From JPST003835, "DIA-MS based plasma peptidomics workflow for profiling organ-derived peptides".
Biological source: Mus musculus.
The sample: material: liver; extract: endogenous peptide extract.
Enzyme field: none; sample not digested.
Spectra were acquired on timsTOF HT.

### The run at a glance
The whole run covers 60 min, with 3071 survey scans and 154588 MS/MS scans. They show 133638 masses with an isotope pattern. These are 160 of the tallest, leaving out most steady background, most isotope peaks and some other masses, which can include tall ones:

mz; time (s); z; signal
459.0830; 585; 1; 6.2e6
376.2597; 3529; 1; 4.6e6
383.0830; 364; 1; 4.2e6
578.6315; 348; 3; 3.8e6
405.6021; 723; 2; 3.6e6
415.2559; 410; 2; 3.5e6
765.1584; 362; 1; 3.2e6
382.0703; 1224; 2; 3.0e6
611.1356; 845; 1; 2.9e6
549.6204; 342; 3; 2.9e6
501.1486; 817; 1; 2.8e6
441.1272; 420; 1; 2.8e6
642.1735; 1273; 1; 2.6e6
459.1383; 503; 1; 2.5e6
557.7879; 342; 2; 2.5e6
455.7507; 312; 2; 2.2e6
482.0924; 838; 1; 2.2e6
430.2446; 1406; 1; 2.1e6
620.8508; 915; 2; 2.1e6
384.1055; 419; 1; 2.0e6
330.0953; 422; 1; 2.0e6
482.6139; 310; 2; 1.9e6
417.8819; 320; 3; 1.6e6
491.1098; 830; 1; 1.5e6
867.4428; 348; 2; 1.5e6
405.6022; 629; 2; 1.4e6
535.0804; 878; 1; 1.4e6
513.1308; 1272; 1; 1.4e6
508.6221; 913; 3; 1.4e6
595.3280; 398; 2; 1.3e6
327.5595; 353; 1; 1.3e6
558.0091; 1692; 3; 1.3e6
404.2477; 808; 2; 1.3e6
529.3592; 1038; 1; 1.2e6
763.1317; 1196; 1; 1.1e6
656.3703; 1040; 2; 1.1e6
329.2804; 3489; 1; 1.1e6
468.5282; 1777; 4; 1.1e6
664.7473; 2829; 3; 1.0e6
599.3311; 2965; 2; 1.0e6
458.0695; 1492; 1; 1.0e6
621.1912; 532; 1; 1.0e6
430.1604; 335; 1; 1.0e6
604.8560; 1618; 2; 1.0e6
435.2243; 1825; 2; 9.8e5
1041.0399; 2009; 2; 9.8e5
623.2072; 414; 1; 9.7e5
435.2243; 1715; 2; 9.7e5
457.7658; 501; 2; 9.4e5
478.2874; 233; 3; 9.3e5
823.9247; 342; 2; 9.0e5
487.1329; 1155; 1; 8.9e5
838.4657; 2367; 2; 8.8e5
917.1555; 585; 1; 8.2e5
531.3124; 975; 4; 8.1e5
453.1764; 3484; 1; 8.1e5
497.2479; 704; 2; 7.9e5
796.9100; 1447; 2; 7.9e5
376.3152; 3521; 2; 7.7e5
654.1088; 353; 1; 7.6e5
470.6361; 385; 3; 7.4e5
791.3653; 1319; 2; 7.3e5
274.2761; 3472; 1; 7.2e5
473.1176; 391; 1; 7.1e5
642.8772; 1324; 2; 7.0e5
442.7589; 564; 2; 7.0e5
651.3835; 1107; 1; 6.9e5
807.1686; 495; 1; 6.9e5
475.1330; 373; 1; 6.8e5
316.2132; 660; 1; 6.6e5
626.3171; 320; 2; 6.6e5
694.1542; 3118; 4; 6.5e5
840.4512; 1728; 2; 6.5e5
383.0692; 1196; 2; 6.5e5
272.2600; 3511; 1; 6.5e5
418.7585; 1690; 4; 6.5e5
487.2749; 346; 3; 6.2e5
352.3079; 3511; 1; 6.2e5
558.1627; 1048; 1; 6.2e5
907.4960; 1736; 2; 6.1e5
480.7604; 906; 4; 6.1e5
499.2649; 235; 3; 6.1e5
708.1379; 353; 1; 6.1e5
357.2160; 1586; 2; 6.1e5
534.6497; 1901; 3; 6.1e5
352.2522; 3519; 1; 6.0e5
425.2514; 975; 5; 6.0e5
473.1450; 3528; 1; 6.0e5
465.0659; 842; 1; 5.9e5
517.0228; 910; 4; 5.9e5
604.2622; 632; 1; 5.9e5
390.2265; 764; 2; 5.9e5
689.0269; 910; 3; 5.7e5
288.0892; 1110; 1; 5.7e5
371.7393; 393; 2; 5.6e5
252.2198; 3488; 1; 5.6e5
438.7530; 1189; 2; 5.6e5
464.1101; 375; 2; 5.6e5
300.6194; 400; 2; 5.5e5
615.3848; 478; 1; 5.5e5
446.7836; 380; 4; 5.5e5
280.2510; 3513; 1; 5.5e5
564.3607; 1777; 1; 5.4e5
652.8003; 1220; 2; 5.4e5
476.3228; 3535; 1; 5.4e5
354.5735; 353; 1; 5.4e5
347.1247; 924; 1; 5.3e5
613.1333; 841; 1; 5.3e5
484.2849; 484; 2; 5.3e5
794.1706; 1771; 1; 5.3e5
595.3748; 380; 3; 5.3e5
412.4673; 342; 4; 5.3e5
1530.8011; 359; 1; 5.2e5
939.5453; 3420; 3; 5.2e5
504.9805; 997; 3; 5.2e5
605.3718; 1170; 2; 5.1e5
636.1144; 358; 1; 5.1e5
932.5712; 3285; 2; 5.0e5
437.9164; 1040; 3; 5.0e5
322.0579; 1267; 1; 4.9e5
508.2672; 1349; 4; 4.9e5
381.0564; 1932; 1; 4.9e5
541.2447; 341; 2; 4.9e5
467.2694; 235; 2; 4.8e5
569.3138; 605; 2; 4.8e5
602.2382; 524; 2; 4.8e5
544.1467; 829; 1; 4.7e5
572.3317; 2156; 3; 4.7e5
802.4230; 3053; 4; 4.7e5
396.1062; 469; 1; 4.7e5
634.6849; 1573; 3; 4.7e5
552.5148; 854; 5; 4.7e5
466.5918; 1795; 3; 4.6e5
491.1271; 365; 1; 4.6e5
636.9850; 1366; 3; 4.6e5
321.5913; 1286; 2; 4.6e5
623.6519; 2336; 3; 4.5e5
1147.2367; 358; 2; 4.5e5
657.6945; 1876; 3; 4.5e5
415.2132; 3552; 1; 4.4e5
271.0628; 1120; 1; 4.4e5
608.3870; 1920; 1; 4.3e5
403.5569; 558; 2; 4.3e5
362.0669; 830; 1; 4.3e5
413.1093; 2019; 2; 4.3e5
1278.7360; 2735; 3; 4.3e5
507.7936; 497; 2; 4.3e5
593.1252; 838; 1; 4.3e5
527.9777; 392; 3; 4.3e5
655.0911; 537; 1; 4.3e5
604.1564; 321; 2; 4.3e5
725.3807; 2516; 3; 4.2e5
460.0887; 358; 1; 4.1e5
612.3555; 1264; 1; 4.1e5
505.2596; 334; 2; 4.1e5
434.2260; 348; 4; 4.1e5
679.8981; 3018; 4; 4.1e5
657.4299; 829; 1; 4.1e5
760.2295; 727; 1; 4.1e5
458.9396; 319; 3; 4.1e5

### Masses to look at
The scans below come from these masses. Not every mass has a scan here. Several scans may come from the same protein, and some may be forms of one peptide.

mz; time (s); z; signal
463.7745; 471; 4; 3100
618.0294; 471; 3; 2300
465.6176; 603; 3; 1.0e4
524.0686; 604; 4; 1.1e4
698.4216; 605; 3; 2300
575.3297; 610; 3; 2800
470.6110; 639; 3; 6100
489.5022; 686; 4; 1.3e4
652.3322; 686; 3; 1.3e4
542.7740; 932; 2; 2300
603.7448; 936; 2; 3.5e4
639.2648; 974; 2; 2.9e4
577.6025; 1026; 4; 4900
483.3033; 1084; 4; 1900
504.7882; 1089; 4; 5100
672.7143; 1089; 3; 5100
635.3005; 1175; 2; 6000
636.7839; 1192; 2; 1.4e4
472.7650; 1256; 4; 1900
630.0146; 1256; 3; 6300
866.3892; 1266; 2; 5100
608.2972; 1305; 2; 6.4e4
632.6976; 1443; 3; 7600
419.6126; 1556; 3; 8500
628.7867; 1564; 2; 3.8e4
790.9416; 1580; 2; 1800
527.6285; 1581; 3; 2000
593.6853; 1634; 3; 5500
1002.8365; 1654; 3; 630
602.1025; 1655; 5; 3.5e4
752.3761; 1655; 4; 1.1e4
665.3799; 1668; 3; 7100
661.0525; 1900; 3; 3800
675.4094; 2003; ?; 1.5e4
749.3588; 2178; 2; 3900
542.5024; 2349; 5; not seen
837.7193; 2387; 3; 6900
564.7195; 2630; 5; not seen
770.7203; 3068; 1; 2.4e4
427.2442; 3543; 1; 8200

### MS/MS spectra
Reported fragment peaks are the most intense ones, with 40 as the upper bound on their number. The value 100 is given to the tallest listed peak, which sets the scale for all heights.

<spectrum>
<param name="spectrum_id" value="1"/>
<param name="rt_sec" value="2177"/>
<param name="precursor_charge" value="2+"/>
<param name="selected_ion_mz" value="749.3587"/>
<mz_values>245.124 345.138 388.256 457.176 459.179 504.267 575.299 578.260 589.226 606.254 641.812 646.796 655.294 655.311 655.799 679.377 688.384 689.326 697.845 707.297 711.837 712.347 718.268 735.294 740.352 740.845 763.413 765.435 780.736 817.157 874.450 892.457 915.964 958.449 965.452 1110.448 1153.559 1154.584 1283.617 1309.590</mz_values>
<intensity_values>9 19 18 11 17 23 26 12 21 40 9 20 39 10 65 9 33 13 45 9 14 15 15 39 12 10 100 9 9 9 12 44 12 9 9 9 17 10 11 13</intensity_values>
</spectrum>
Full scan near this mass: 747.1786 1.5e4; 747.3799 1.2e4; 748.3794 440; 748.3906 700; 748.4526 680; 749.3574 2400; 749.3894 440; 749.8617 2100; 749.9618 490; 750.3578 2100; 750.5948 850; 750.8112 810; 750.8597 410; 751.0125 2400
Marked peaks: 388.256 (y4), 763.413 (y7 +PFM), 892.457 (y8 +E), 1153.559 (y10 +NF), 641.812 (y11^2 +E), 345.138 (b3 +SQE), 459.179 (b4 +N), 606.254 (b5 +F), 735.294 (b6 +E), 1110.448 (b9 +PFM), 1309.590 (b11 +KA), 655.294 (b11^2), 711.837 (b12^2 +I), 874.450 (y8-H2O), 589.226 (b5-NH3), 718.268 (b6-NH3), 646.796 (b11-NH3^2), 707.297 (a6), 740.352 (prec-H2O^2), 740.845 (prec-NH3^2), 575.299 (internal PFMKA), 688.384 (internal PFMKAI)
Top candidate: SQENFEPFMKAIG [99%]

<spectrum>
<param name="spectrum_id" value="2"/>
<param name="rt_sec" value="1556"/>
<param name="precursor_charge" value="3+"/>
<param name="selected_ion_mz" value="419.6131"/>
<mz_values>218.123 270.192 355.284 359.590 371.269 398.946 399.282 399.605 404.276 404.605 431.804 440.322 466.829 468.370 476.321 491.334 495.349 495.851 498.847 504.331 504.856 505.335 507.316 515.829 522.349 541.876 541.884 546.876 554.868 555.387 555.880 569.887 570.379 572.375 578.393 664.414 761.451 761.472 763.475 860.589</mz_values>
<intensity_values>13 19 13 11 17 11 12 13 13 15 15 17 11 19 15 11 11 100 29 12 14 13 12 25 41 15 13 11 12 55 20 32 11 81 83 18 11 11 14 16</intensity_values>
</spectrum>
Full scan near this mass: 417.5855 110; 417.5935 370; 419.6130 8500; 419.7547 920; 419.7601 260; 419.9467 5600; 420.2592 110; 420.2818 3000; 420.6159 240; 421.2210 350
Marked peaks: 664.414 (y5), 761.472 (y6 +P), 515.829 (y8^2 +RI), 572.375 (y9^2 +I), 431.804 (b7^2), 495.851 (b8^2 +K), 507.316 (y8-NH3^2), 355.284 (a3)
Top candidate: IIRIPLRKFT [99%]

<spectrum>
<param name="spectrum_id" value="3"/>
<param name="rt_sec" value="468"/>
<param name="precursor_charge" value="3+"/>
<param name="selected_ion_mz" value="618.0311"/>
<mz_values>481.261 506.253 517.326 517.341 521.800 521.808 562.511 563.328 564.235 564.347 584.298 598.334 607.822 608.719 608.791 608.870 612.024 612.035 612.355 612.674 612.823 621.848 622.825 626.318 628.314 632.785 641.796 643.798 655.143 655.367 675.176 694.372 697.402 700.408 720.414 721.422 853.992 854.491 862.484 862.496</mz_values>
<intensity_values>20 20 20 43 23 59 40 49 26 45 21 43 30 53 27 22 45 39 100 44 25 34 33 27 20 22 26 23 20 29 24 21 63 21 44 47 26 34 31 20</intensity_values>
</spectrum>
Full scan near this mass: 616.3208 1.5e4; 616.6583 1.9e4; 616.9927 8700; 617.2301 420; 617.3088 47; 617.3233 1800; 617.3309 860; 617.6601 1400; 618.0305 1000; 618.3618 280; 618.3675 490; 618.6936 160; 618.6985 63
Marked peaks: 598.334 (y5), 697.402 (y6 +V), 862.484 (y16^2), 521.800 (b10^2), 853.992 (y16-NH3^2), 612.024 (prec-H2O^3), 612.355 (prec-NH3^3), 854.491 (y16-NH3^2 M+1)
Top candidate: KGKDIKGVSEIVHEGKK [90%]

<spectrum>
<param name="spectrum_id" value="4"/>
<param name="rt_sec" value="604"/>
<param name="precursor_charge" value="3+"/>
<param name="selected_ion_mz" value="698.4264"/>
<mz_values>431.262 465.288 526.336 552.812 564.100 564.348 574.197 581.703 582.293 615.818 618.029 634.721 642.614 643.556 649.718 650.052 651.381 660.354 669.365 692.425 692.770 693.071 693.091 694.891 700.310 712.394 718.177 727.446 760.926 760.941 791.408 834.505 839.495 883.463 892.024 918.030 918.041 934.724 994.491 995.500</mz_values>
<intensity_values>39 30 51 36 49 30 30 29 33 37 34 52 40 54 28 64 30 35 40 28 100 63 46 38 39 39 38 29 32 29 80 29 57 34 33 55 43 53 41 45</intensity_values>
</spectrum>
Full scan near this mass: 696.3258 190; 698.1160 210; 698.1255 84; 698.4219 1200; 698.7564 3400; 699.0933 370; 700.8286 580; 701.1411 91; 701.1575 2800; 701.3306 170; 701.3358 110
Marked peaks: 839.495 (y7), 526.336 (y9^2 +IV), 727.446 (b7), 760.926 (b14^2), 692.425 (prec-H2O^3)
Top candidate: KGKDIKGVSEIVHEGKKIK [60%]

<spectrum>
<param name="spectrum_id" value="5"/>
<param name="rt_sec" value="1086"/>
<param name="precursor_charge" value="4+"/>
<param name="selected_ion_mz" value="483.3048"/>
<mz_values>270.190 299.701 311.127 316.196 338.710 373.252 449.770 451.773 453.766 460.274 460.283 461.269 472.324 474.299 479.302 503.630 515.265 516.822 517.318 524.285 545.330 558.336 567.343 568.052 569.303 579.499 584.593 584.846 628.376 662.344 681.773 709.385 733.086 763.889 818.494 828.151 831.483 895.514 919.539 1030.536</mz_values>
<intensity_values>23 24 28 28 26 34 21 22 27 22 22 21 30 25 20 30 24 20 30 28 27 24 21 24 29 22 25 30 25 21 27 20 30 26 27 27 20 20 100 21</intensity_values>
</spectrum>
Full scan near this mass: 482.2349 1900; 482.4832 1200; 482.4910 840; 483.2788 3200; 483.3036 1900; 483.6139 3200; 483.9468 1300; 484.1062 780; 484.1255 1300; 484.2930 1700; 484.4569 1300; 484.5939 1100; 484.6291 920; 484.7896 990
Marked peaks: 373.252 (y3 +VVR), 299.701 (y5^2 +PK), 818.494 (y7 +YG), 919.539 (y8 +T), 460.274 (y8^2), 516.822 (y9^2 +I), 567.343 (y10^2 +T), 558.336 (y10-H2O^2)
Top candidate: EGKKIKLTITYGPKVVR [90%]

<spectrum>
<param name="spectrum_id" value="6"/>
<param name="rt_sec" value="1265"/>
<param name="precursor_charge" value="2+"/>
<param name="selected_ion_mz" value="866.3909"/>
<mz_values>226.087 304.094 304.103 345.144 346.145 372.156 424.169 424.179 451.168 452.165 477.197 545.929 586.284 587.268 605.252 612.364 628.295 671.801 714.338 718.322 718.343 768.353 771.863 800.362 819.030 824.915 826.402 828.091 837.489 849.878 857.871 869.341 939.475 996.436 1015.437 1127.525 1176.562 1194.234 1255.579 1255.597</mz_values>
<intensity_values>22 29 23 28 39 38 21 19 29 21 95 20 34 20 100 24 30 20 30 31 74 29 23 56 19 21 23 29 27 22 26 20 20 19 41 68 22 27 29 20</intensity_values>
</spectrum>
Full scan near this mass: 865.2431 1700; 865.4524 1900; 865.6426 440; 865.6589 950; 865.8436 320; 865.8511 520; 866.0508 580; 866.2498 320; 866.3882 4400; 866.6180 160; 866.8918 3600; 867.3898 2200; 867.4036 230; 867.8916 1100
Marked peaks: 477.197 (y4), 605.252 (y5 +Q), 718.343 (y6 +L), 771.863 (y13^2), 304.094 (b2 +(ac)-M(ox)N), 451.168 (b3 +F), 1127.525 (b9), 1255.579 (b10 +Q), 628.295 (b10^2), 671.801 (b11^2 +S), 800.362 (b13^2 +QE), 372.156 (y3-H2O), 1176.562 (y10-H2O), 869.341 (b7-NH3), 996.436 (b8-H2O), 857.871 (prec-NH3^2), 345.144 (internal SQE)
Top candidate: (ac)-M(ox)NFSGKYQLQSQEN [99%]

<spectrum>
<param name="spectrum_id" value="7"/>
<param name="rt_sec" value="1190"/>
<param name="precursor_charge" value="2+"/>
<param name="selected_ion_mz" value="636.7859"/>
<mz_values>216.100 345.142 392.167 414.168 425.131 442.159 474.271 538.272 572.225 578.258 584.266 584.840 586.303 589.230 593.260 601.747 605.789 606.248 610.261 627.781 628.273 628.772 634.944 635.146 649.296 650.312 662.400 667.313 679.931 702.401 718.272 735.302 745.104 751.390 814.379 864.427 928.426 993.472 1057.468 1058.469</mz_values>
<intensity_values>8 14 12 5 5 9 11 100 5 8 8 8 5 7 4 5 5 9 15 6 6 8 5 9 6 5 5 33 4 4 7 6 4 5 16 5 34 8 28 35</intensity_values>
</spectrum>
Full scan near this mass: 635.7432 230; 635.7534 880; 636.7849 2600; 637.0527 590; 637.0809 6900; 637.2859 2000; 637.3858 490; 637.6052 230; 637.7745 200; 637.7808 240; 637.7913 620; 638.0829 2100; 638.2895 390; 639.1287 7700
Compared with scan 1, this peptide measures about 225.15 Da lighter. Recurring here: scan 1's b3, b5 and b6. Shifted by that mass: scan 1's y7 to 538.272 (y4 here), y8 to 667.313 (y5 here), y10 to 928.426 (y7 here).
Marked peaks: 538.272 (y4), 667.313 (y5 +E), 814.379 (y6 +F), 928.426 (y7 +N), 1057.468 (y8 +E), 593.260 (y9^2 +Q), 216.100 (b2 +SQ), 345.142 (b3 +E), 606.248 (b5 +NF), 735.302 (b6 +E), 474.271 (y4-CH4SO), 649.296 (y5-H2O), 864.427 (y7-CH4SO), 993.472 (y8-CH4SO), 584.266 (y9-H2O^2), 442.159 (b4-NH3), 589.230 (b5-NH3), 718.272 (b6-NH3), 578.258 (a5), 627.781 (prec-H2O^2), 628.273 (prec-NH3^2), 392.167 (internal PFM(ox)), 628.772 (prec-NH3^2 M+1), 1058.469 (y8 M+1)
Top candidate: SQENFEPFM(ox)K [99%]

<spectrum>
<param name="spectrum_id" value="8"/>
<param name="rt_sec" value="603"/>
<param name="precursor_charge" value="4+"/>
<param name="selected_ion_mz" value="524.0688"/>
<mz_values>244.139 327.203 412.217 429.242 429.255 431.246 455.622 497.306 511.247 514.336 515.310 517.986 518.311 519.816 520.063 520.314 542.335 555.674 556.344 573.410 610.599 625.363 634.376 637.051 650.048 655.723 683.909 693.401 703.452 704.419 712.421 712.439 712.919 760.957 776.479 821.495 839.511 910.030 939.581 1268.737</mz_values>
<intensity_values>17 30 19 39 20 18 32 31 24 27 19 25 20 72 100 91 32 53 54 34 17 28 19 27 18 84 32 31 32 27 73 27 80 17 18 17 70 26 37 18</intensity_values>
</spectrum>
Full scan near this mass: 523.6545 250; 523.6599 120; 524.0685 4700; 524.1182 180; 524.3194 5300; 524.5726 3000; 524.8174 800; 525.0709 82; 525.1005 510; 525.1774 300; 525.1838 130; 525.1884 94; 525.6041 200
Marked peaks: 573.410 (y5), 839.511 (y7 +HE), 634.376 (y11^2), 683.909 (y12^2 +V), 712.421 (y13^2 +G), 776.479 (y14^2 +K), 517.986 (y14^3), 555.674 (y15^3 +I), 655.723 (y18^3 +GKD), 429.242 (b4), 542.335 (b5 +I), 821.495 (y7-H2O), 625.363 (y11-H2O^2), 412.217 (b4-NH3), 327.203 (b6-NH3^2), 514.336 (a5), 519.816 (prec-NH3^4), 520.063 (prec-NH3^4 M+1), 520.314 (prec-NH3^4 M+2), 712.919 (y13^2 M+1)
Top candidate: KGKDIKGVSEIVHEGKKIK [90%]

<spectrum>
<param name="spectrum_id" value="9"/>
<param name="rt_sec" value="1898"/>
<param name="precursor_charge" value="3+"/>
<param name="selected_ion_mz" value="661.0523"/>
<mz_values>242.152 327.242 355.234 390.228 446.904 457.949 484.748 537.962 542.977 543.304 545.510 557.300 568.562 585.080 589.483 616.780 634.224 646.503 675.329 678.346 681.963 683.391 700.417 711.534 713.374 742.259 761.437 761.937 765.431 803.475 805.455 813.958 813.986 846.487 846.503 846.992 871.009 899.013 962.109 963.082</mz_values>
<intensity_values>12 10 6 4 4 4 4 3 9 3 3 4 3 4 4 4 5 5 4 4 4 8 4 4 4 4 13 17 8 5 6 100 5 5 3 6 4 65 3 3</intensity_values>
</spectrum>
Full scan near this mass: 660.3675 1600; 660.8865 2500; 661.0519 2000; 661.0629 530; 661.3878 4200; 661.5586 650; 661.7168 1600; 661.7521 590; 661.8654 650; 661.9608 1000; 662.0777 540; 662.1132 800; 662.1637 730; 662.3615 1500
Marked peaks: 390.228 (y4), 803.475 (y8), 765.431 (y14^2), 813.958 (y15^2 +P), 899.013 (y17^2 +GL), 242.152 (b3 +AIG), 355.234 (b4 +L), 805.455 (y15-NH3^2), 678.346 (b7-H2O)
Top candidate: AIGLPEDLIQKGKDIKGVS [90%]

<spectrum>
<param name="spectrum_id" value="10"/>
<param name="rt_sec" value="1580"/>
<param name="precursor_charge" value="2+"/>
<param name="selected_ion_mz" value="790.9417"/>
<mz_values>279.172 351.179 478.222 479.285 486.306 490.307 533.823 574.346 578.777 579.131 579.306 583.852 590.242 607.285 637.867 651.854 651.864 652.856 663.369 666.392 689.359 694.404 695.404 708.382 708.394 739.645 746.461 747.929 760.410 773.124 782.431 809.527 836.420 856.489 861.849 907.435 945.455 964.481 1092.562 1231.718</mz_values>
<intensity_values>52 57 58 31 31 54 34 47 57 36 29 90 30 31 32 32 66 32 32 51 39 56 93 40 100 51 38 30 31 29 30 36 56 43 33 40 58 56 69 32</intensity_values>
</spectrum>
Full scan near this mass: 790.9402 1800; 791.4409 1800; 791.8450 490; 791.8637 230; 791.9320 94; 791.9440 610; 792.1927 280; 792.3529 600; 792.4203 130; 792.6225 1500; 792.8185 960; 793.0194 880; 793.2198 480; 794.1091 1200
Marked peaks: 279.172 (y2 +LF), 1231.718 (y11), 478.222 (b4), 836.420 (b7 +EKT), 907.435 (b8 +A), 964.481 (b9 +G), 1092.562 (b10 +K), 651.854 (b12^2 +PI), 708.394 (b13^2 +L), 479.285 (y9-NH3^2), 590.242 (b5-NH3), 782.431 (prec-NH3^2)
Top candidate: SYVQEKTAGKPILF [99%]

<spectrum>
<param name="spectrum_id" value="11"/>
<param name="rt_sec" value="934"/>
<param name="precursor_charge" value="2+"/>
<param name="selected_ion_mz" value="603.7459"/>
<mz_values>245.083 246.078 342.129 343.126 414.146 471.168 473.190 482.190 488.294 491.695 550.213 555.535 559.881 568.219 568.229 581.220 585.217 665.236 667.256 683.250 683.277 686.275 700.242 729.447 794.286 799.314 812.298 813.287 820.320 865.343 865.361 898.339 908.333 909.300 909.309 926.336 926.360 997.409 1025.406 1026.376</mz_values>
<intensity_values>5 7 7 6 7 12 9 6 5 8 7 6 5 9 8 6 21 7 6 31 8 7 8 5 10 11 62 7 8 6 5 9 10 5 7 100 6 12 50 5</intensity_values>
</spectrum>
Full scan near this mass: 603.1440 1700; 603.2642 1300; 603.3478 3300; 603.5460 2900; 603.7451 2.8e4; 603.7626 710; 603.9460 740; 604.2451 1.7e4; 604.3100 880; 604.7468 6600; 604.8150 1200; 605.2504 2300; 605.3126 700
Marked peaks: 865.361 (y7), 342.129 (b3 +DPE), 568.229 (b5 +PE), 683.250 (b6 +D), 812.298 (b7 +E), 926.336 (b8 +N), 1025.406 (b9 +V), 550.213 (b5-H2O), 665.236 (b6-H2O), 794.286 (b7-H2O), 908.333 (b8-H2O), 909.309 (b8-NH3), 898.339 (a8), 997.409 (a9), 471.168 (internal EPED), 585.217 (internal PEDEN)
Top candidate: DPEPEDENVY [98%]

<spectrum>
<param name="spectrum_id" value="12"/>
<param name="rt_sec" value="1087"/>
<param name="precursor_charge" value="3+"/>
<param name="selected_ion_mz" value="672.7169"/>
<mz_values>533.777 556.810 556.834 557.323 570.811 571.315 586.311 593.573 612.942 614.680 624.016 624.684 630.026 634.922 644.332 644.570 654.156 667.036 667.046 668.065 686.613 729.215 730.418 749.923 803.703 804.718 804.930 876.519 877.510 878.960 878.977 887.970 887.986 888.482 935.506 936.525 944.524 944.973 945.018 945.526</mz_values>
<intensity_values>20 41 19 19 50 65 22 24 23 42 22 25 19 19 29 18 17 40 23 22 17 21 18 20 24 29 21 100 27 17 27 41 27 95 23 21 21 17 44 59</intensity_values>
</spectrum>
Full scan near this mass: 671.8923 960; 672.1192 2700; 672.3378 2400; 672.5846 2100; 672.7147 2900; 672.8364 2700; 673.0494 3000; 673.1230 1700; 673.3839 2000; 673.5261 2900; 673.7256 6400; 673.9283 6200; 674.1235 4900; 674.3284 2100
Marked peaks: 876.519 (y7), 887.986 (y15^2), 944.524 (y16^2 +L), 570.811 (b10^2), 878.977 (b15^2), 935.506 (b16^2 +L), 667.036 (prec-NH3^3), 730.418 (internal PDKYIL), 571.315 (b10^2 M+1), 945.018 (y16^2 M+1), 945.526 (y16^2 M+2)
Top candidate: KLGGKNYELHPDKYILK [90%]

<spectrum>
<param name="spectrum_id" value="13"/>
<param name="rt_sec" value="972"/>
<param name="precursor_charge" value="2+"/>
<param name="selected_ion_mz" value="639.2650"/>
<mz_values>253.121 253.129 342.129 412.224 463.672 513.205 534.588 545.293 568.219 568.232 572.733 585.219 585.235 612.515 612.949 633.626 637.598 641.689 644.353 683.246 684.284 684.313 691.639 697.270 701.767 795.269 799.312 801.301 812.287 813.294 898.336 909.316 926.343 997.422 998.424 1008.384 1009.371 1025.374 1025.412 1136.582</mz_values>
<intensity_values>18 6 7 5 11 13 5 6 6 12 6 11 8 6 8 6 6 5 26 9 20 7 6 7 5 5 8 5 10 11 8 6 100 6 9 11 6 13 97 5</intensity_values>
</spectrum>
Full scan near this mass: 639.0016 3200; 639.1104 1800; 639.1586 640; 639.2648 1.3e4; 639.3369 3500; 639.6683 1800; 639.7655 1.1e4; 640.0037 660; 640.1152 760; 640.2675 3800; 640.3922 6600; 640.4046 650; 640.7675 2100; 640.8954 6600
Against scan 11, this peptide measures about 71.04 Da heavier. Recurring here: that scan's b3, b5, b6, b7, b8 and b9.
Marked peaks: 253.121 (y2 +YA), 342.129 (b3 +DPE), 568.219 (b5 +PE), 683.246 (b6 +D), 812.287 (b7 +E), 926.343 (b8 +N), 1025.412 (b9 +V), 909.316 (b8-NH3), 1008.384 (b9-NH3), 898.336 (a8), 684.284 (internal PEDENV), 697.270 (internal PEPEDE)
Top candidate: DPEPEDENVYA [99%]

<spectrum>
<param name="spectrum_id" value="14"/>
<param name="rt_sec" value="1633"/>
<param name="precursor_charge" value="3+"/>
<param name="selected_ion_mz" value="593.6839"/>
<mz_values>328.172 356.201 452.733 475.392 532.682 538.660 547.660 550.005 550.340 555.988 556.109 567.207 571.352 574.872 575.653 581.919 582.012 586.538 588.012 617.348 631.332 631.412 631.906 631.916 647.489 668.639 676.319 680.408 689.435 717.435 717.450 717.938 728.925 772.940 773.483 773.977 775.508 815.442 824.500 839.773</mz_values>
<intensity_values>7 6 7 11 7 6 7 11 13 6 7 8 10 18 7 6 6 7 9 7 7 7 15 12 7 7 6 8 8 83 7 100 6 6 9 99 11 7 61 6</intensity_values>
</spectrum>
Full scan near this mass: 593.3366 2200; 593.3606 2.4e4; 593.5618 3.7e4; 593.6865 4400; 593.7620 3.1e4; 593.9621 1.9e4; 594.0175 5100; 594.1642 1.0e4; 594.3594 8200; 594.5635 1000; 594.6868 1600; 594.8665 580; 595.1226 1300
Marked peaks: 574.872 (y9^2), 631.412 (y10^2 +I), 717.435 (y12^2 +GD), 773.977 (y13^2 +L), 824.500 (y14^2 +T), 550.005 (y14^3), 680.408 (y11-NH3^2), 328.172 (b3-H2O), 588.012 (prec-NH3^3), 550.340 (y14^3 M+1), 717.938 (y12^2 M+1)
Top candidate: MTLGDIVYKRVSKRI [90%]

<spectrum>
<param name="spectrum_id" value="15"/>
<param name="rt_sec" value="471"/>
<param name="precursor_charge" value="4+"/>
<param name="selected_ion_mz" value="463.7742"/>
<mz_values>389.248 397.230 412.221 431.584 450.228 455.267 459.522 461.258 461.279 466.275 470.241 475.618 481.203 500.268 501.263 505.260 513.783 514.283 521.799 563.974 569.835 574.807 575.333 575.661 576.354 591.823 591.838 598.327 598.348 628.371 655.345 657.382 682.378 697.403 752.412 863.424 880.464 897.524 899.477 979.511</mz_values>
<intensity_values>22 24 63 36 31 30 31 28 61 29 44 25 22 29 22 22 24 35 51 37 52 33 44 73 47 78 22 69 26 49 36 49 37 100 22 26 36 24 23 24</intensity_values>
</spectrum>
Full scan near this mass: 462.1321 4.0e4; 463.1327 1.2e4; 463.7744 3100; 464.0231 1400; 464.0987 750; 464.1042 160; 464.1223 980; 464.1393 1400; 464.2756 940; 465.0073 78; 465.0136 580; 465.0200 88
Same neutral mass as scan 3, in a different charge state and at about the same time. The peaks in common include scan 3's b10^2, y5 and y6.
Marked peaks: 461.279 (y4), 598.327 (y5 +H), 697.403 (y6 +V), 513.783 (y9^2 +SEI), 591.823 (y11^2 +GV), 575.333 (y16^3), 521.799 (b10^2), 397.230 (y7-NH3^2), 461.258 (y8-H2O^2), 505.260 (y9-NH3^2), 412.221 (b4-NH3), 569.835 (b11-NH3^2), 752.412 (b14-NH3^2), 459.522 (prec-NH3^4)
Top candidate: KGKDIKGVSEIVHEGKK [90%]

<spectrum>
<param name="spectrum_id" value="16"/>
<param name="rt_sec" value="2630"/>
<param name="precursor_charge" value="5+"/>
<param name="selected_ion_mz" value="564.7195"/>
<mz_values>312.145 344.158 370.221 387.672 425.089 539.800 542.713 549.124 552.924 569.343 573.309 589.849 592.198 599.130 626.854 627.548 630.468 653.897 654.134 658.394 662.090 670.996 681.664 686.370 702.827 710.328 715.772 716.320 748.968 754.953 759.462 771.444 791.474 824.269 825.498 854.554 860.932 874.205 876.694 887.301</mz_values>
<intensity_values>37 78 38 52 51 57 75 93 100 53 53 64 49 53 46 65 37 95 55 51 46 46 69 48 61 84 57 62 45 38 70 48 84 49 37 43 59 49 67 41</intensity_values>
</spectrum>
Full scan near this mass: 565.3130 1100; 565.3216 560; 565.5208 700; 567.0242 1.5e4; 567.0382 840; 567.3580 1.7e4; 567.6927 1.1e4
Marked peaks: nothing assigned
Top candidate: no peptide assigned

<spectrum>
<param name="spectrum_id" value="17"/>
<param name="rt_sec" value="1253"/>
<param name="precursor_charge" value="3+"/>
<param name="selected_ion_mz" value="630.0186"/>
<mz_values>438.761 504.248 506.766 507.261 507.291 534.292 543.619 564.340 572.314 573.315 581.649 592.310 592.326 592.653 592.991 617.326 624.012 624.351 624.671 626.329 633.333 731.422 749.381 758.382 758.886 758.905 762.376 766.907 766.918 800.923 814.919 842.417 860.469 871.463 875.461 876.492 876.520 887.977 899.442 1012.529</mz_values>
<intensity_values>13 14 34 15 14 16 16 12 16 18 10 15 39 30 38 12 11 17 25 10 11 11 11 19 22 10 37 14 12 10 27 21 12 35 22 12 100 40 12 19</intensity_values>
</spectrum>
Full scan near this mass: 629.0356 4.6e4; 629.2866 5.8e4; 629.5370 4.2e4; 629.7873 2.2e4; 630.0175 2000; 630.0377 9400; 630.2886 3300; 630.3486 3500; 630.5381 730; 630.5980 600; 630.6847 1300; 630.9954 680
Relative to scan 12, the neutral mass is about 128.09 Da lighter. The peaks in common include that scan's y7 and y15^2. Moved by the same mass, divided by the ion's charge: that scan's b10^2 to 506.766 (b9^2 here), b15^2 to 814.919 (b14^2 here), b16^2 to 871.463 (b15^2 here).
Marked peaks: 876.520 (y7), 438.761 (y7^2), 507.291 (y8^2 +H), 766.907 (y12^2), 573.315 (y14^3 +GK), 887.977 (y15^2 +G), 633.333 (b6), 762.376 (b7 +E), 875.461 (b8 +L), 1012.529 (b9 +H), 506.766 (b9^2), 758.382 (b13^2), 814.919 (b14^2 +I), 871.463 (b15^2 +L), 749.381 (b13-H2O^2), 624.012 (prec-H2O^3), 504.248 (internal PDKY), 617.326 (internal PDKYI), 624.351 (prec-H2O^3 M+1), 758.886 (b13^2 M+1)
Top candidate: LGGKNYELHPDKYILK [99%]

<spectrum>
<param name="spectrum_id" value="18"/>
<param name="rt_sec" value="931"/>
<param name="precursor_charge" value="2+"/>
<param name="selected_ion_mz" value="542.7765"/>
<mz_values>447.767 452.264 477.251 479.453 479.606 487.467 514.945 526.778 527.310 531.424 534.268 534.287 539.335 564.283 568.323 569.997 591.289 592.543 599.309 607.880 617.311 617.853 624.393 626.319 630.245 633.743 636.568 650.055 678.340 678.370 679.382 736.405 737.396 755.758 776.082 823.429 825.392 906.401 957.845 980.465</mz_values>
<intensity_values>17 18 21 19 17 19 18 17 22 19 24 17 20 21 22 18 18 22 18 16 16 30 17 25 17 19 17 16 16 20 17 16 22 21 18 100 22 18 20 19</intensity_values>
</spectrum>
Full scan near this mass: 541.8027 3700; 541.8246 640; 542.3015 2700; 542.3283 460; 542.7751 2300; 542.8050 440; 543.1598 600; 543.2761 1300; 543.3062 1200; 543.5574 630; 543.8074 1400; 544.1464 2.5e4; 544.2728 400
Marked peaks: 679.382 (y5), 736.405 (y6 +G), 823.429 (y7 +S), 534.268 (b5), 825.392 (b7 +YQ)
Top candidate: NFSGKYQLQ [99%]

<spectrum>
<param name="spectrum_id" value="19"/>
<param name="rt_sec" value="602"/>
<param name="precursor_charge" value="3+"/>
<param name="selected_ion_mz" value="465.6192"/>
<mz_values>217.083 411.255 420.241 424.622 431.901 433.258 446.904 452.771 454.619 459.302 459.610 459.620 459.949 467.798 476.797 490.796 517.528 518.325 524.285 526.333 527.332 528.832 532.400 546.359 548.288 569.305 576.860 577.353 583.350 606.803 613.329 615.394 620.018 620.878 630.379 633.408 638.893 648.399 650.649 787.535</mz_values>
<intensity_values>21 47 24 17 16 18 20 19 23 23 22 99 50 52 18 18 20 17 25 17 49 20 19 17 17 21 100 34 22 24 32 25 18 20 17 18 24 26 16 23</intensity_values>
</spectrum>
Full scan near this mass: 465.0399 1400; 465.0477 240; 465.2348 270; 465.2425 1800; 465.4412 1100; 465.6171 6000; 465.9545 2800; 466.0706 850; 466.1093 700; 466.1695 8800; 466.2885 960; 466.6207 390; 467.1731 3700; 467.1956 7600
Marked peaks: 787.535 (y7), 527.332 (y9^2 +HE), 576.860 (y10^2 +V), 633.408 (y11^2 +I), 518.325 (y9-H2O^2), 459.610 (prec-H2O^3), 459.949 (prec-NH3^3)
Top candidate: EIVHEGKKIKLT [90%]

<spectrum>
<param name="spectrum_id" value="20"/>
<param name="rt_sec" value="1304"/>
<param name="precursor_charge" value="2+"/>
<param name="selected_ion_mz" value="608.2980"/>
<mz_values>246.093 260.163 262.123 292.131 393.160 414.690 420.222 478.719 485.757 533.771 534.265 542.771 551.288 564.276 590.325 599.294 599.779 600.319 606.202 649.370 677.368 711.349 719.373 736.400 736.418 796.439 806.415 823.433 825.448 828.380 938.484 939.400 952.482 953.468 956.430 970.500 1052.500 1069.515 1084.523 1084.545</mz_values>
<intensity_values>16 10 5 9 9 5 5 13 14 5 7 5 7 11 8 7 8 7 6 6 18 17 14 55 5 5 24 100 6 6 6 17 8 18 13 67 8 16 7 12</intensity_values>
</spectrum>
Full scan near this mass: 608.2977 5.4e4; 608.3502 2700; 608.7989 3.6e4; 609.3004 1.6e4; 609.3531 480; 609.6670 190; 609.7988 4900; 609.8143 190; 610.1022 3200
Compared with scan 18, this peptide measures about 131.04 Da heavier. Recurring here: scan 18's y6 and y7. Moved by the same mass: scan 18's b7 to 956.430 (b8 here).
Marked peaks: 260.163 (y2 +LQ), 551.288 (y4 +YQ), 736.400 (y6 +GK), 823.433 (y7 +S), 970.500 (y8 +F), 485.757 (y8^2), 1084.545 (y9 +N), 542.771 (y9^2), 246.093 (b2 +MN), 393.160 (b3 +F), 828.380 (b7), 414.690 (b7^2), 956.430 (b8 +Q), 478.719 (b8^2), 1069.515 (b9 +L), 719.373 (y6-NH3), 952.482 (y8-H2O), 953.468 (y8-NH3), 533.771 (y9-H2O^2), 939.400 (b8-NH3), 599.294 (prec-H2O^2), 599.779 (prec-NH3^2), 292.131 (internal YQ), 420.222 (internal KYQ)
Top candidate: MNFSGKYQLQ [99%]

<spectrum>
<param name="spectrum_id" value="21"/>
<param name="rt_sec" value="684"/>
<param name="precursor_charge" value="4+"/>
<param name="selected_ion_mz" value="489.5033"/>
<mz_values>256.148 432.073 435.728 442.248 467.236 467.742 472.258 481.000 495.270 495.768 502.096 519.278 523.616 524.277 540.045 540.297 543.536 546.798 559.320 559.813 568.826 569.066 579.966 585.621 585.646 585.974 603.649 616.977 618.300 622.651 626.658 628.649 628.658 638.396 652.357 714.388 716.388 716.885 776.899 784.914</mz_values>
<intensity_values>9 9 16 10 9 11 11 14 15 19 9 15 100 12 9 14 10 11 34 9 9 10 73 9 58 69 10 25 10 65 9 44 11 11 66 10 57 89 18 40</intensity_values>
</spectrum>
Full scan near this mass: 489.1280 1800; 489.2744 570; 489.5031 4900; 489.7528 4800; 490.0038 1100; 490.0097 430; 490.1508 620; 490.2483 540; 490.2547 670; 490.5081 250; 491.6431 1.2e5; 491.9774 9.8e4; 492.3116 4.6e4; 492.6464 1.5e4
Marked peaks: 495.270 (y8^2), 559.320 (y9^2 +K), 652.357 (y10^2 +W), 716.388 (y11^2 +Q), 784.914 (y12^2 +H), 523.616 (y12^3), 585.646 (y13^3 +W), 628.649 (y14^3 +E), 716.885 (y11^2 M+1)
Top candidate: AEWHQWKSTHRRLYG [99%]

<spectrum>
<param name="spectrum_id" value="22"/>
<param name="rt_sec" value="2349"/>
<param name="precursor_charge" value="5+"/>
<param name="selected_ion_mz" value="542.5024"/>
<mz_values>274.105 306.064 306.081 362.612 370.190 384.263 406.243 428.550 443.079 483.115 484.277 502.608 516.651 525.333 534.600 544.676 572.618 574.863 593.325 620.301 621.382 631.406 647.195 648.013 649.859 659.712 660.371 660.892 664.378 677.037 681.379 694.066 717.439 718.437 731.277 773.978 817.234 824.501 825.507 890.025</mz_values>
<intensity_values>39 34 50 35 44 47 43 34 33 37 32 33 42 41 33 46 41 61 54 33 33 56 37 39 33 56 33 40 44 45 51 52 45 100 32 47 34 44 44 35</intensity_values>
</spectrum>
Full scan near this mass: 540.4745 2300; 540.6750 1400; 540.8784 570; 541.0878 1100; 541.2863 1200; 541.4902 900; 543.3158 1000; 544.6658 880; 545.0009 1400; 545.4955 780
Relative to scan 14, this peptide measures about 929.45 Da heavier. Shared peaks include that scan's y9^2, y10^2, y12^2, y13^2 and y14^2.
Marked peaks: 525.333 (y8^2), 574.863 (y9^2 +V), 631.406 (y10^2 +I), 717.439 (y12^2 +GD), 773.978 (y13^2 +L), 824.501 (y14^2 +T), 890.025 (y15^2 +M)
Top candidate: LNGDTITNTMTLGDIVYKRVSKRI [90%]

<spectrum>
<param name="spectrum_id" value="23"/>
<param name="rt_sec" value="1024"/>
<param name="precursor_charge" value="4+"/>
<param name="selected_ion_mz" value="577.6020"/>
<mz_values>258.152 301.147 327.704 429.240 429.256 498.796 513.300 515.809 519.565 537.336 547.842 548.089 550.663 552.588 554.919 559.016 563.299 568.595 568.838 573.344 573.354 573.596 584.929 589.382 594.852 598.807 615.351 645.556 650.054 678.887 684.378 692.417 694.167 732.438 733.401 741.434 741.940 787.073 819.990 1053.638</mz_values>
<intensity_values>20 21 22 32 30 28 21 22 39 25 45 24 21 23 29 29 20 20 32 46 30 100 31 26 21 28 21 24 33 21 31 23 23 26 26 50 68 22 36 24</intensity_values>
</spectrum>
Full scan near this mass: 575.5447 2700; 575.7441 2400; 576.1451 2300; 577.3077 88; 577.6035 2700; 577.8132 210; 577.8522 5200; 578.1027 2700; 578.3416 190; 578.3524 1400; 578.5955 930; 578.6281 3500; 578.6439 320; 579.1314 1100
Relative to scan 8, this peptide measures about 214.13 Da heavier. Recurring here: scan 8's b4. Shifted by that mass, divided by the ion's charge: that scan's y7 to 1053.638 (y9 here), y11^2 to 741.434 (y13^2 here).
Marked peaks: 1053.638 (y9), 741.434 (y13^2), 429.240 (b4), 692.417 (b19^3), 732.438 (y13-H2O^2), 573.344 (prec-NH3^4), 573.596 (prec-NH3^4 M+1), 741.940 (y13^2 M+1)
Top candidate: KGKDIKGVSEIVHEGKKIKLT [60%]

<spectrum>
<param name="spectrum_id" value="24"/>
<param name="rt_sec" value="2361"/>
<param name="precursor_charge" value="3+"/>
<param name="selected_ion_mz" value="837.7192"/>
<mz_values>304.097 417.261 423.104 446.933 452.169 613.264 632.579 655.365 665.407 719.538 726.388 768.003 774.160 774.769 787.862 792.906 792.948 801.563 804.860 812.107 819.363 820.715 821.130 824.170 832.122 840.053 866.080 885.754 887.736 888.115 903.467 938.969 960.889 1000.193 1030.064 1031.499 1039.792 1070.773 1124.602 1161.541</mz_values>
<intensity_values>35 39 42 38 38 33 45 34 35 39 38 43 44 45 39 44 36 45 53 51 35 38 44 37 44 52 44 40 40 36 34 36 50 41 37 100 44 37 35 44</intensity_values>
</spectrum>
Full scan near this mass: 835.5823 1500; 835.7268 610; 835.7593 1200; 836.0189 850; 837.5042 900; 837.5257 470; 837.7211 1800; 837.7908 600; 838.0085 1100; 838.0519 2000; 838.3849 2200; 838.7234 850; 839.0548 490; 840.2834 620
Marked peaks: 1161.541 (y19^2), 304.097 (b2 +(ac)-M(ox)N), 804.860 (y13-NH3^2)
Top candidate: (ac)-M(ox)NFSGKYQLQSQENFEPFMK [55%]

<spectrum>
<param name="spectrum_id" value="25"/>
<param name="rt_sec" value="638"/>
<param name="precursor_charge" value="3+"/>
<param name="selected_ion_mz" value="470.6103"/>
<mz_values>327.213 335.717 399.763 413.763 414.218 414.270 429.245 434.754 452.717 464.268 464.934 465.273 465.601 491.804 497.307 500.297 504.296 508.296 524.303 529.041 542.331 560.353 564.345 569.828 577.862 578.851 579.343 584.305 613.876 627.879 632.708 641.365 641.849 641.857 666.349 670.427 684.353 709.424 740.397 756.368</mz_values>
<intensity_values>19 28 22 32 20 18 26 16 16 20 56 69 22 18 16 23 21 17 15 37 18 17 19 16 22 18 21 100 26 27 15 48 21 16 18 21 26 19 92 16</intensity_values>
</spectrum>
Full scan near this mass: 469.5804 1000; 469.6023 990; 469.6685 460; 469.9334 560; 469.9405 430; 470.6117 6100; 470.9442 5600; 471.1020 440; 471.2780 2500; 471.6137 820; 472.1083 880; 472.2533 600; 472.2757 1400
Against scan 8, the neutral mass is about 683.44 Da lighter. Recurring here: scan 8's b4 and b5. Shifted by that mass, divided by the ion's charge: scan 8's y14^2 to 434.754 (y8^2 here).
Marked peaks: 584.305 (y5), 740.397 (y7 +GV), 434.754 (y8^2 +K), 641.365 (y12^2), 429.245 (b4), 542.331 (b5 +I), 670.427 (b6 +K), 335.717 (b6^2), 413.763 (b8^2 +GV), 627.879 (b12^2), 569.828 (b11-NH3^2), 464.934 (prec-NH3^3), 465.273 (prec-NH3^3 M+1)
Top candidate: KGKDIKGVSEIVH [99%]

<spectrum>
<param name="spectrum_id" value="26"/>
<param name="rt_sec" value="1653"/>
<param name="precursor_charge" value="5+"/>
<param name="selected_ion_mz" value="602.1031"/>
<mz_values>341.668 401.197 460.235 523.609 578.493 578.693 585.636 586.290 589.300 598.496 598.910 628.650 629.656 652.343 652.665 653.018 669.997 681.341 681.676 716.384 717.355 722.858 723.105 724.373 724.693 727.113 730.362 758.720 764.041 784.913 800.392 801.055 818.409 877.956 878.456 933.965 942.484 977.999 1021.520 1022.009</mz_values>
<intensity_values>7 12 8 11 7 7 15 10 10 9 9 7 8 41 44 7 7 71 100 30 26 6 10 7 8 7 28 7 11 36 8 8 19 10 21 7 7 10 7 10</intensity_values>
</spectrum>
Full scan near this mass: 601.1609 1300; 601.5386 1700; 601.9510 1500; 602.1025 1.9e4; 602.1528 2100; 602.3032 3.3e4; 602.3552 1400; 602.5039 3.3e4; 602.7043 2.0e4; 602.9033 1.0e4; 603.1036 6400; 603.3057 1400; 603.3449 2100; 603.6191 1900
Relative to scan 21, the neutral mass is about 1051.50 Da heavier. Recurring here: that scan's y10^2, y11^2, y12^2, y12^3, y13^3 and y14^3.
Marked peaks: 652.343 (y10^2), 716.384 (y11^2 +Q), 784.913 (y12^2 +H), 523.609 (y12^3), 877.956 (y13^2 +W), 585.636 (y13^3), 942.484 (y14^2 +E), 628.650 (y14^3), 977.999 (y15^2 +A), 1021.520 (y16^2 +S), 681.341 (y16^3), 730.362 (y17^3 +F), 764.041 (y18^3 +T), 589.300 (b5), 717.355 (b6 +Q), 818.409 (b7 +T), 933.965 (y14-NH3^2), 800.392 (b7-H2O), 401.197 (b7-NH3^2), 598.496 (prec-H2O^5), 681.676 (y16^3 M+1), 878.456 (y13^2 M+1)
Top candidate: TPKFDQTFSAEWHQWKSTHRRLYG [90%]

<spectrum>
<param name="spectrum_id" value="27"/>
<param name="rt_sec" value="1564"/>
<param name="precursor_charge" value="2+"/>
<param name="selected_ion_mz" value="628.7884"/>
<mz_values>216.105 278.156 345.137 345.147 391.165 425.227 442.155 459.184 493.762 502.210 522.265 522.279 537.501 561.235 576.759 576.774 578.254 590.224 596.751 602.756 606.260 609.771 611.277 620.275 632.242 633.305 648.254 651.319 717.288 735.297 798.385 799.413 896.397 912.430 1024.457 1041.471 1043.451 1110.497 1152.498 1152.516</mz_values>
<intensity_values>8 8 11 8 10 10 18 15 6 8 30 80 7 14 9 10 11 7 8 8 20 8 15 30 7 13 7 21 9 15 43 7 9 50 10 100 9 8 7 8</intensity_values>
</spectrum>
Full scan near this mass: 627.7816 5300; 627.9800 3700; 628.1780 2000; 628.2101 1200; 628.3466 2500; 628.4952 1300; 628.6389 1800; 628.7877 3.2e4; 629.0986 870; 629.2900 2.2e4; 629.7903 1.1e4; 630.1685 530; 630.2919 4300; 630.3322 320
Relative to scan 7, the neutral mass is about 15.99 Da lighter. Shared peaks include that scan's b3, b5 and b6. Shifted by that mass: that scan's y4 to 522.279, y5 to 651.319, y6 to 798.385, y7 to 912.430, y8 to 1041.471.
Marked peaks: 278.156 (y2 +MK), 425.227 (y3 +F), 522.279 (y4 +P), 651.319 (y5 +E), 798.385 (y6 +F), 912.430 (y7 +N), 1041.471 (y8 +E), 345.137 (b3 +SQE), 459.184 (b4 +N), 606.260 (b5 +F), 735.297 (b6 +E), 633.305 (y5-H2O), 1024.457 (y8-NH3), 1152.498 (y9-NH3), 576.759 (y9-NH3^2), 442.155 (b4-NH3), 717.288 (b6-H2O), 620.275 (prec-NH3^2), 391.165 (internal ENF)
Top candidate: SQENFEPFMK [99%]

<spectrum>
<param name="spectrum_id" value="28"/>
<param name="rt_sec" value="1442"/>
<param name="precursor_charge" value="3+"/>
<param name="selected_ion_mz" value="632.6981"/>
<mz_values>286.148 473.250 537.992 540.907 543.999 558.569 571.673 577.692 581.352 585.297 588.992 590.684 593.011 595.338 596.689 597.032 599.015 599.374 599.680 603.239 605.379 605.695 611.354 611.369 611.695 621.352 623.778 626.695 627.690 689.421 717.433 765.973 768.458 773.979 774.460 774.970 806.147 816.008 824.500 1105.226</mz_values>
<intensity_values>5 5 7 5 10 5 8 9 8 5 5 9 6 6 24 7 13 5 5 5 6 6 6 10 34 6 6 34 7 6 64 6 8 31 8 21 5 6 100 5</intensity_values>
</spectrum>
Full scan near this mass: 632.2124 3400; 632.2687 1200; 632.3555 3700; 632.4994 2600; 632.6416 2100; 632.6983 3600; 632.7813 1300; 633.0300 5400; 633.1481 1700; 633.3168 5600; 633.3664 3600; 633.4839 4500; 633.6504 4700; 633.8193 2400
Against scan 14, the neutral mass is about 117.04 Da heavier. Recurring here: that scan's y12^2, y13^2 and y14^2.
Marked peaks: 717.433 (y12^2), 773.979 (y13^2 +L), 824.500 (y14^2 +T), 599.015 (y15^3 +M(ox)), 626.695 (prec-H2O^3)
Top candidate: TM(ox)TLGDIVYKRVSKRI [60%]

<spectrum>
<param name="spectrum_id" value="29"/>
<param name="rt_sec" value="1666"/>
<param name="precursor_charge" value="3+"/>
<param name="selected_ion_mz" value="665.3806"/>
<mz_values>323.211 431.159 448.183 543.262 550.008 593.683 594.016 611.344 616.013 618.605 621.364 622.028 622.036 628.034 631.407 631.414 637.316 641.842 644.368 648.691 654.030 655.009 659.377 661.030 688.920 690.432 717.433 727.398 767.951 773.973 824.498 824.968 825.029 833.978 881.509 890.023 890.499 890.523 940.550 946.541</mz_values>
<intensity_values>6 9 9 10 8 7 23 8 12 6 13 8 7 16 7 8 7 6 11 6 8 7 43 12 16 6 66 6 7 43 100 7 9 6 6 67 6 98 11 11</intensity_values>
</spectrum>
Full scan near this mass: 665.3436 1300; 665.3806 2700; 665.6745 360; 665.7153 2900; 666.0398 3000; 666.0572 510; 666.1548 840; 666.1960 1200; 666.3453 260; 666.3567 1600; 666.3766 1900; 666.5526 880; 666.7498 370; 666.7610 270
Compared with scan 14, this peptide measures about 215.09 Da heavier. Shared peaks include scan 14's y10^2, y12^2, y13^2 and y14^2.
Marked peaks: 631.407 (y10^2), 688.920 (y11^2 +D), 717.433 (y12^2 +G), 773.973 (y13^2 +L), 824.498 (y14^2 +T), 890.023 (y15^2 +M), 593.683 (y15^3), 940.550 (y16^2 +T), 448.183 (b4), 881.509 (y15-NH3^2), 431.159 (b4-NH3), 543.262 (b5-H2O), 659.377 (prec-H2O^3), 890.523 (y15^2 M+1)
Top candidate: NTMTLGDIVYKRVSKRI [90%]

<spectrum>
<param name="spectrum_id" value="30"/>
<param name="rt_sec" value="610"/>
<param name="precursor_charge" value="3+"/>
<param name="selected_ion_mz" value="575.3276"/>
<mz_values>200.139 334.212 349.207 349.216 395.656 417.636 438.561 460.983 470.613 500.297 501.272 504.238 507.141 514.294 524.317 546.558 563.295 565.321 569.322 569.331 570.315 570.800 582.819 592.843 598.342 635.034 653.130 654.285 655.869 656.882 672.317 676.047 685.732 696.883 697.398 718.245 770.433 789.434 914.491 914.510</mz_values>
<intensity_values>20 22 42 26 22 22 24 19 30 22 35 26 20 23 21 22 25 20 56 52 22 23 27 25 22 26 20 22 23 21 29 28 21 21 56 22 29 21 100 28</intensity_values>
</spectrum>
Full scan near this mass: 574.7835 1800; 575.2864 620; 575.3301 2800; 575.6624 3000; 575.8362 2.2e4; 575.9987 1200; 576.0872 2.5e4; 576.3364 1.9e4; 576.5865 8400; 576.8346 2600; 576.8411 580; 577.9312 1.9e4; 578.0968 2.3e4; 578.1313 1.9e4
Marked peaks: 598.342 (y5), 697.398 (y6 +V), 349.207 (y6^2), 655.869 (y12^2), 914.491 (b9), 514.294 (b10^2 +I), 696.883 (b13^2 +VHE), 789.434 (b15^2 +GK), 582.819 (y11-H2O^2), 524.317 (b5-H2O), 569.322 (prec-H2O^3)
Top candidate: GKDIKGVSEIVHEGKK [90%]

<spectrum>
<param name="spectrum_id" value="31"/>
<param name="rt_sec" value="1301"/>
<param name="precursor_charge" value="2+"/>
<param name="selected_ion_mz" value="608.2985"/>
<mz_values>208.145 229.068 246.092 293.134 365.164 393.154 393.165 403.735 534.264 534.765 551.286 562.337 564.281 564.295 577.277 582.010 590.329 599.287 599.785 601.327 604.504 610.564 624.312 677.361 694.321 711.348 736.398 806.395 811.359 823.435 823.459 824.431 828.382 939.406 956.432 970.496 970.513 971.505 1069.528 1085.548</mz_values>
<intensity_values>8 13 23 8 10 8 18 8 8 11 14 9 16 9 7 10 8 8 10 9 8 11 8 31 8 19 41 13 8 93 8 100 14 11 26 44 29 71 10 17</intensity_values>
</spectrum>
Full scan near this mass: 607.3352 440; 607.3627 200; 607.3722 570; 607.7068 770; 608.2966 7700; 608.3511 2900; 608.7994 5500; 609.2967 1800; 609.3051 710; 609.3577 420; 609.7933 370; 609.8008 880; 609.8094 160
The same precursor as scan 20 and at about the same time. The peaks in common include scan 20's b3, b7, b8, b9, y4, y6, y7 and y8.
Marked peaks: 551.286 (y4), 736.398 (y6 +GK), 823.435 (y7 +S), 970.496 (y8 +F), 246.092 (b2 +MN), 393.154 (b3 +F), 828.382 (b7), 956.432 (b8 +Q), 1069.528 (b9 +L), 534.264 (y4-NH3), 806.395 (y7-NH3), 229.068 (b2-NH3), 811.359 (b7-NH3), 939.406 (b8-NH3), 365.164 (a3), 599.287 (prec-H2O^2), 599.785 (prec-NH3^2)
Top candidate: MNFSGKYQLQ [99%]

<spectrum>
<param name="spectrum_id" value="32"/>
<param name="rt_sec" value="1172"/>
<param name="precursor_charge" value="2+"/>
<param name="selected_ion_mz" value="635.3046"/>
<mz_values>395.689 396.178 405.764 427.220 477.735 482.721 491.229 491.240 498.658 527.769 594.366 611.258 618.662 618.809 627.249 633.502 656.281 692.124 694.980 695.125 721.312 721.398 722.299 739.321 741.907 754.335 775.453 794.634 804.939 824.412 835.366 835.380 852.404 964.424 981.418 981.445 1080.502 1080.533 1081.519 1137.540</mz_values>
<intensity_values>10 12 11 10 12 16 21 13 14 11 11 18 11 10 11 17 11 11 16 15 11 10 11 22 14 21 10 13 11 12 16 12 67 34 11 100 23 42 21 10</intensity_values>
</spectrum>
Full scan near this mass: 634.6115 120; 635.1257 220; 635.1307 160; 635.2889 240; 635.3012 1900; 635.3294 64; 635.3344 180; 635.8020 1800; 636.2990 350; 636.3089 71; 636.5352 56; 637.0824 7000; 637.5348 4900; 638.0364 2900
Marked peaks: 611.258 (b5), 739.321 (b6 +Q), 852.404 (b7 +L), 981.445 (b8 +E), 491.229 (b8^2), 1080.502 (b9 +V), 1137.540 (b10 +G), 721.312 (b6-H2O), 722.299 (b6-NH3), 835.380 (b7-NH3), 964.424 (b8-NH3), 482.721 (b8-NH3^2), 824.412 (a7)
Top candidate: QVHMDQLEVGN [99%]

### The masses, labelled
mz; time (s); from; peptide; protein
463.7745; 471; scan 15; KGKDIKGVSEIVHEGKK; Fabp1
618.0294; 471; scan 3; KGKDIKGVSEIVHEGKK; Fabp1
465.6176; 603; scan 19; EIVHEGKKIKLT; Fabp1
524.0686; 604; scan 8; KGKDIKGVSEIVHEGKKIK; Fabp1
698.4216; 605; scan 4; KGKDIKGVSEIVHEGKKIK (uncertain); Fabp1, if the peptide is right
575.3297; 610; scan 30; GKDIKGVSEIVHEGKK; Fabp1
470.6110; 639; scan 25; KGKDIKGVSEIVH; Fabp1
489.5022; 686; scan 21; AEWHQWKSTHRRLYG; Ctsl
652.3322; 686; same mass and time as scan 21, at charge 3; AEWHQWKSTHRRLYG; Ctsl
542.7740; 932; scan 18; NFSGKYQLQ; Fabp1
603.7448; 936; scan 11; DPEPEDENVY; Ndufb11
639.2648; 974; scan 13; DPEPEDENVYA; Ndufb11
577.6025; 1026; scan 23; KGKDIKGVSEIVHEGKKIKLT (uncertain); Fabp1, if the peptide is right
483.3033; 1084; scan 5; EGKKIKLTITYGPKVVR; Fabp1
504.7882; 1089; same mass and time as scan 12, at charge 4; KLGGKNYELHPDKYILK; Ctsd
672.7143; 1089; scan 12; KLGGKNYELHPDKYILK; Ctsd
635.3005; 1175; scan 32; QVHMDQLEVGN; Ctsd
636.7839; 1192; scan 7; SQENFEPFM(ox)K; Fabp1
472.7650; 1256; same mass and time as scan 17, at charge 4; LGGKNYELHPDKYILK; Ctsd
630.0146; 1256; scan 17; LGGKNYELHPDKYILK; Ctsd
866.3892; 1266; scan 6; (ac)-M(ox)NFSGKYQLQSQEN; Fabp1
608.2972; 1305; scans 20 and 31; MNFSGKYQLQ; Fabp1
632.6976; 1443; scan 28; TM(ox)TLGDIVYKRVSKRI (uncertain); Fabp1, if the peptide is right
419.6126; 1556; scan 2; IIRIPLRKFT; Ctsd
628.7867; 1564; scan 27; SQENFEPFMK; Fabp1
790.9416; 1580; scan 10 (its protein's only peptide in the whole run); SYVQEKTAGKPILF; Cert1 (rests on one peptide)
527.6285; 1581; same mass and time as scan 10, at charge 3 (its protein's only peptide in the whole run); SYVQEKTAGKPILF; Cert1 (rests on one peptide)
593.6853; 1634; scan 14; MTLGDIVYKRVSKRI; Fabp1
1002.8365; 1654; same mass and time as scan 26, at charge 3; TPKFDQTFSAEWHQWKSTHRRLYG; Ctsl
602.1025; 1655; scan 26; TPKFDQTFSAEWHQWKSTHRRLYG; Ctsl
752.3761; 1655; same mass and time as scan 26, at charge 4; TPKFDQTFSAEWHQWKSTHRRLYG; Ctsl
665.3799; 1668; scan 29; NTMTLGDIVYKRVSKRI; Fabp1
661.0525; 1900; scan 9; AIGLPEDLIQKGKDIKGVS; Fabp1
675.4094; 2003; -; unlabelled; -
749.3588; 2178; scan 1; SQENFEPFMKAIG; Fabp1
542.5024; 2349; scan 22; LNGDTITNTMTLGDIVYKRVSKRI; Fabp1
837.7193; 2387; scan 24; (ac)-M(ox)NFSGKYQLQSQENFEPFMK (uncertain); Fabp1, if the peptide is right
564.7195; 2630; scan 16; unlabelled; -
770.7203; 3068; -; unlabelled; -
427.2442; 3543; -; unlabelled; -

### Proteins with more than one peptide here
- Scans 1, 3, 5, 6, 7, 8, 9, 14, 15, 18, 19, 20, 22, 25, 27, 29, 30 and 31: 15 peptides of Fatty acid-binding protein, liver (Fabp1, P12710). These scans cover residues 1-60 and 104-127 of its 127 residues. Scans 4, 23, 24 and 28 may belong here too.
- Scans 2, 12, 17 and 32: 4 peptides of Cathepsin D (Ctsd, P18242). These scans cover residues 21-30, 269-279 and 339-355 of its 410 residues.
- Scans 11 and 13: 2 peptides of NADH dehydrogenase [ubiquinone] 1 beta subcomplex subunit 11, mitochondrial (Ndufb11, O09111). These scans cover residues 56-66 of its 151 residues.
- Scans 21 and 26: 2 peptides of Procathepsin L (Ctsl, P06797). These scans cover residues 18-41 of its 334 residues.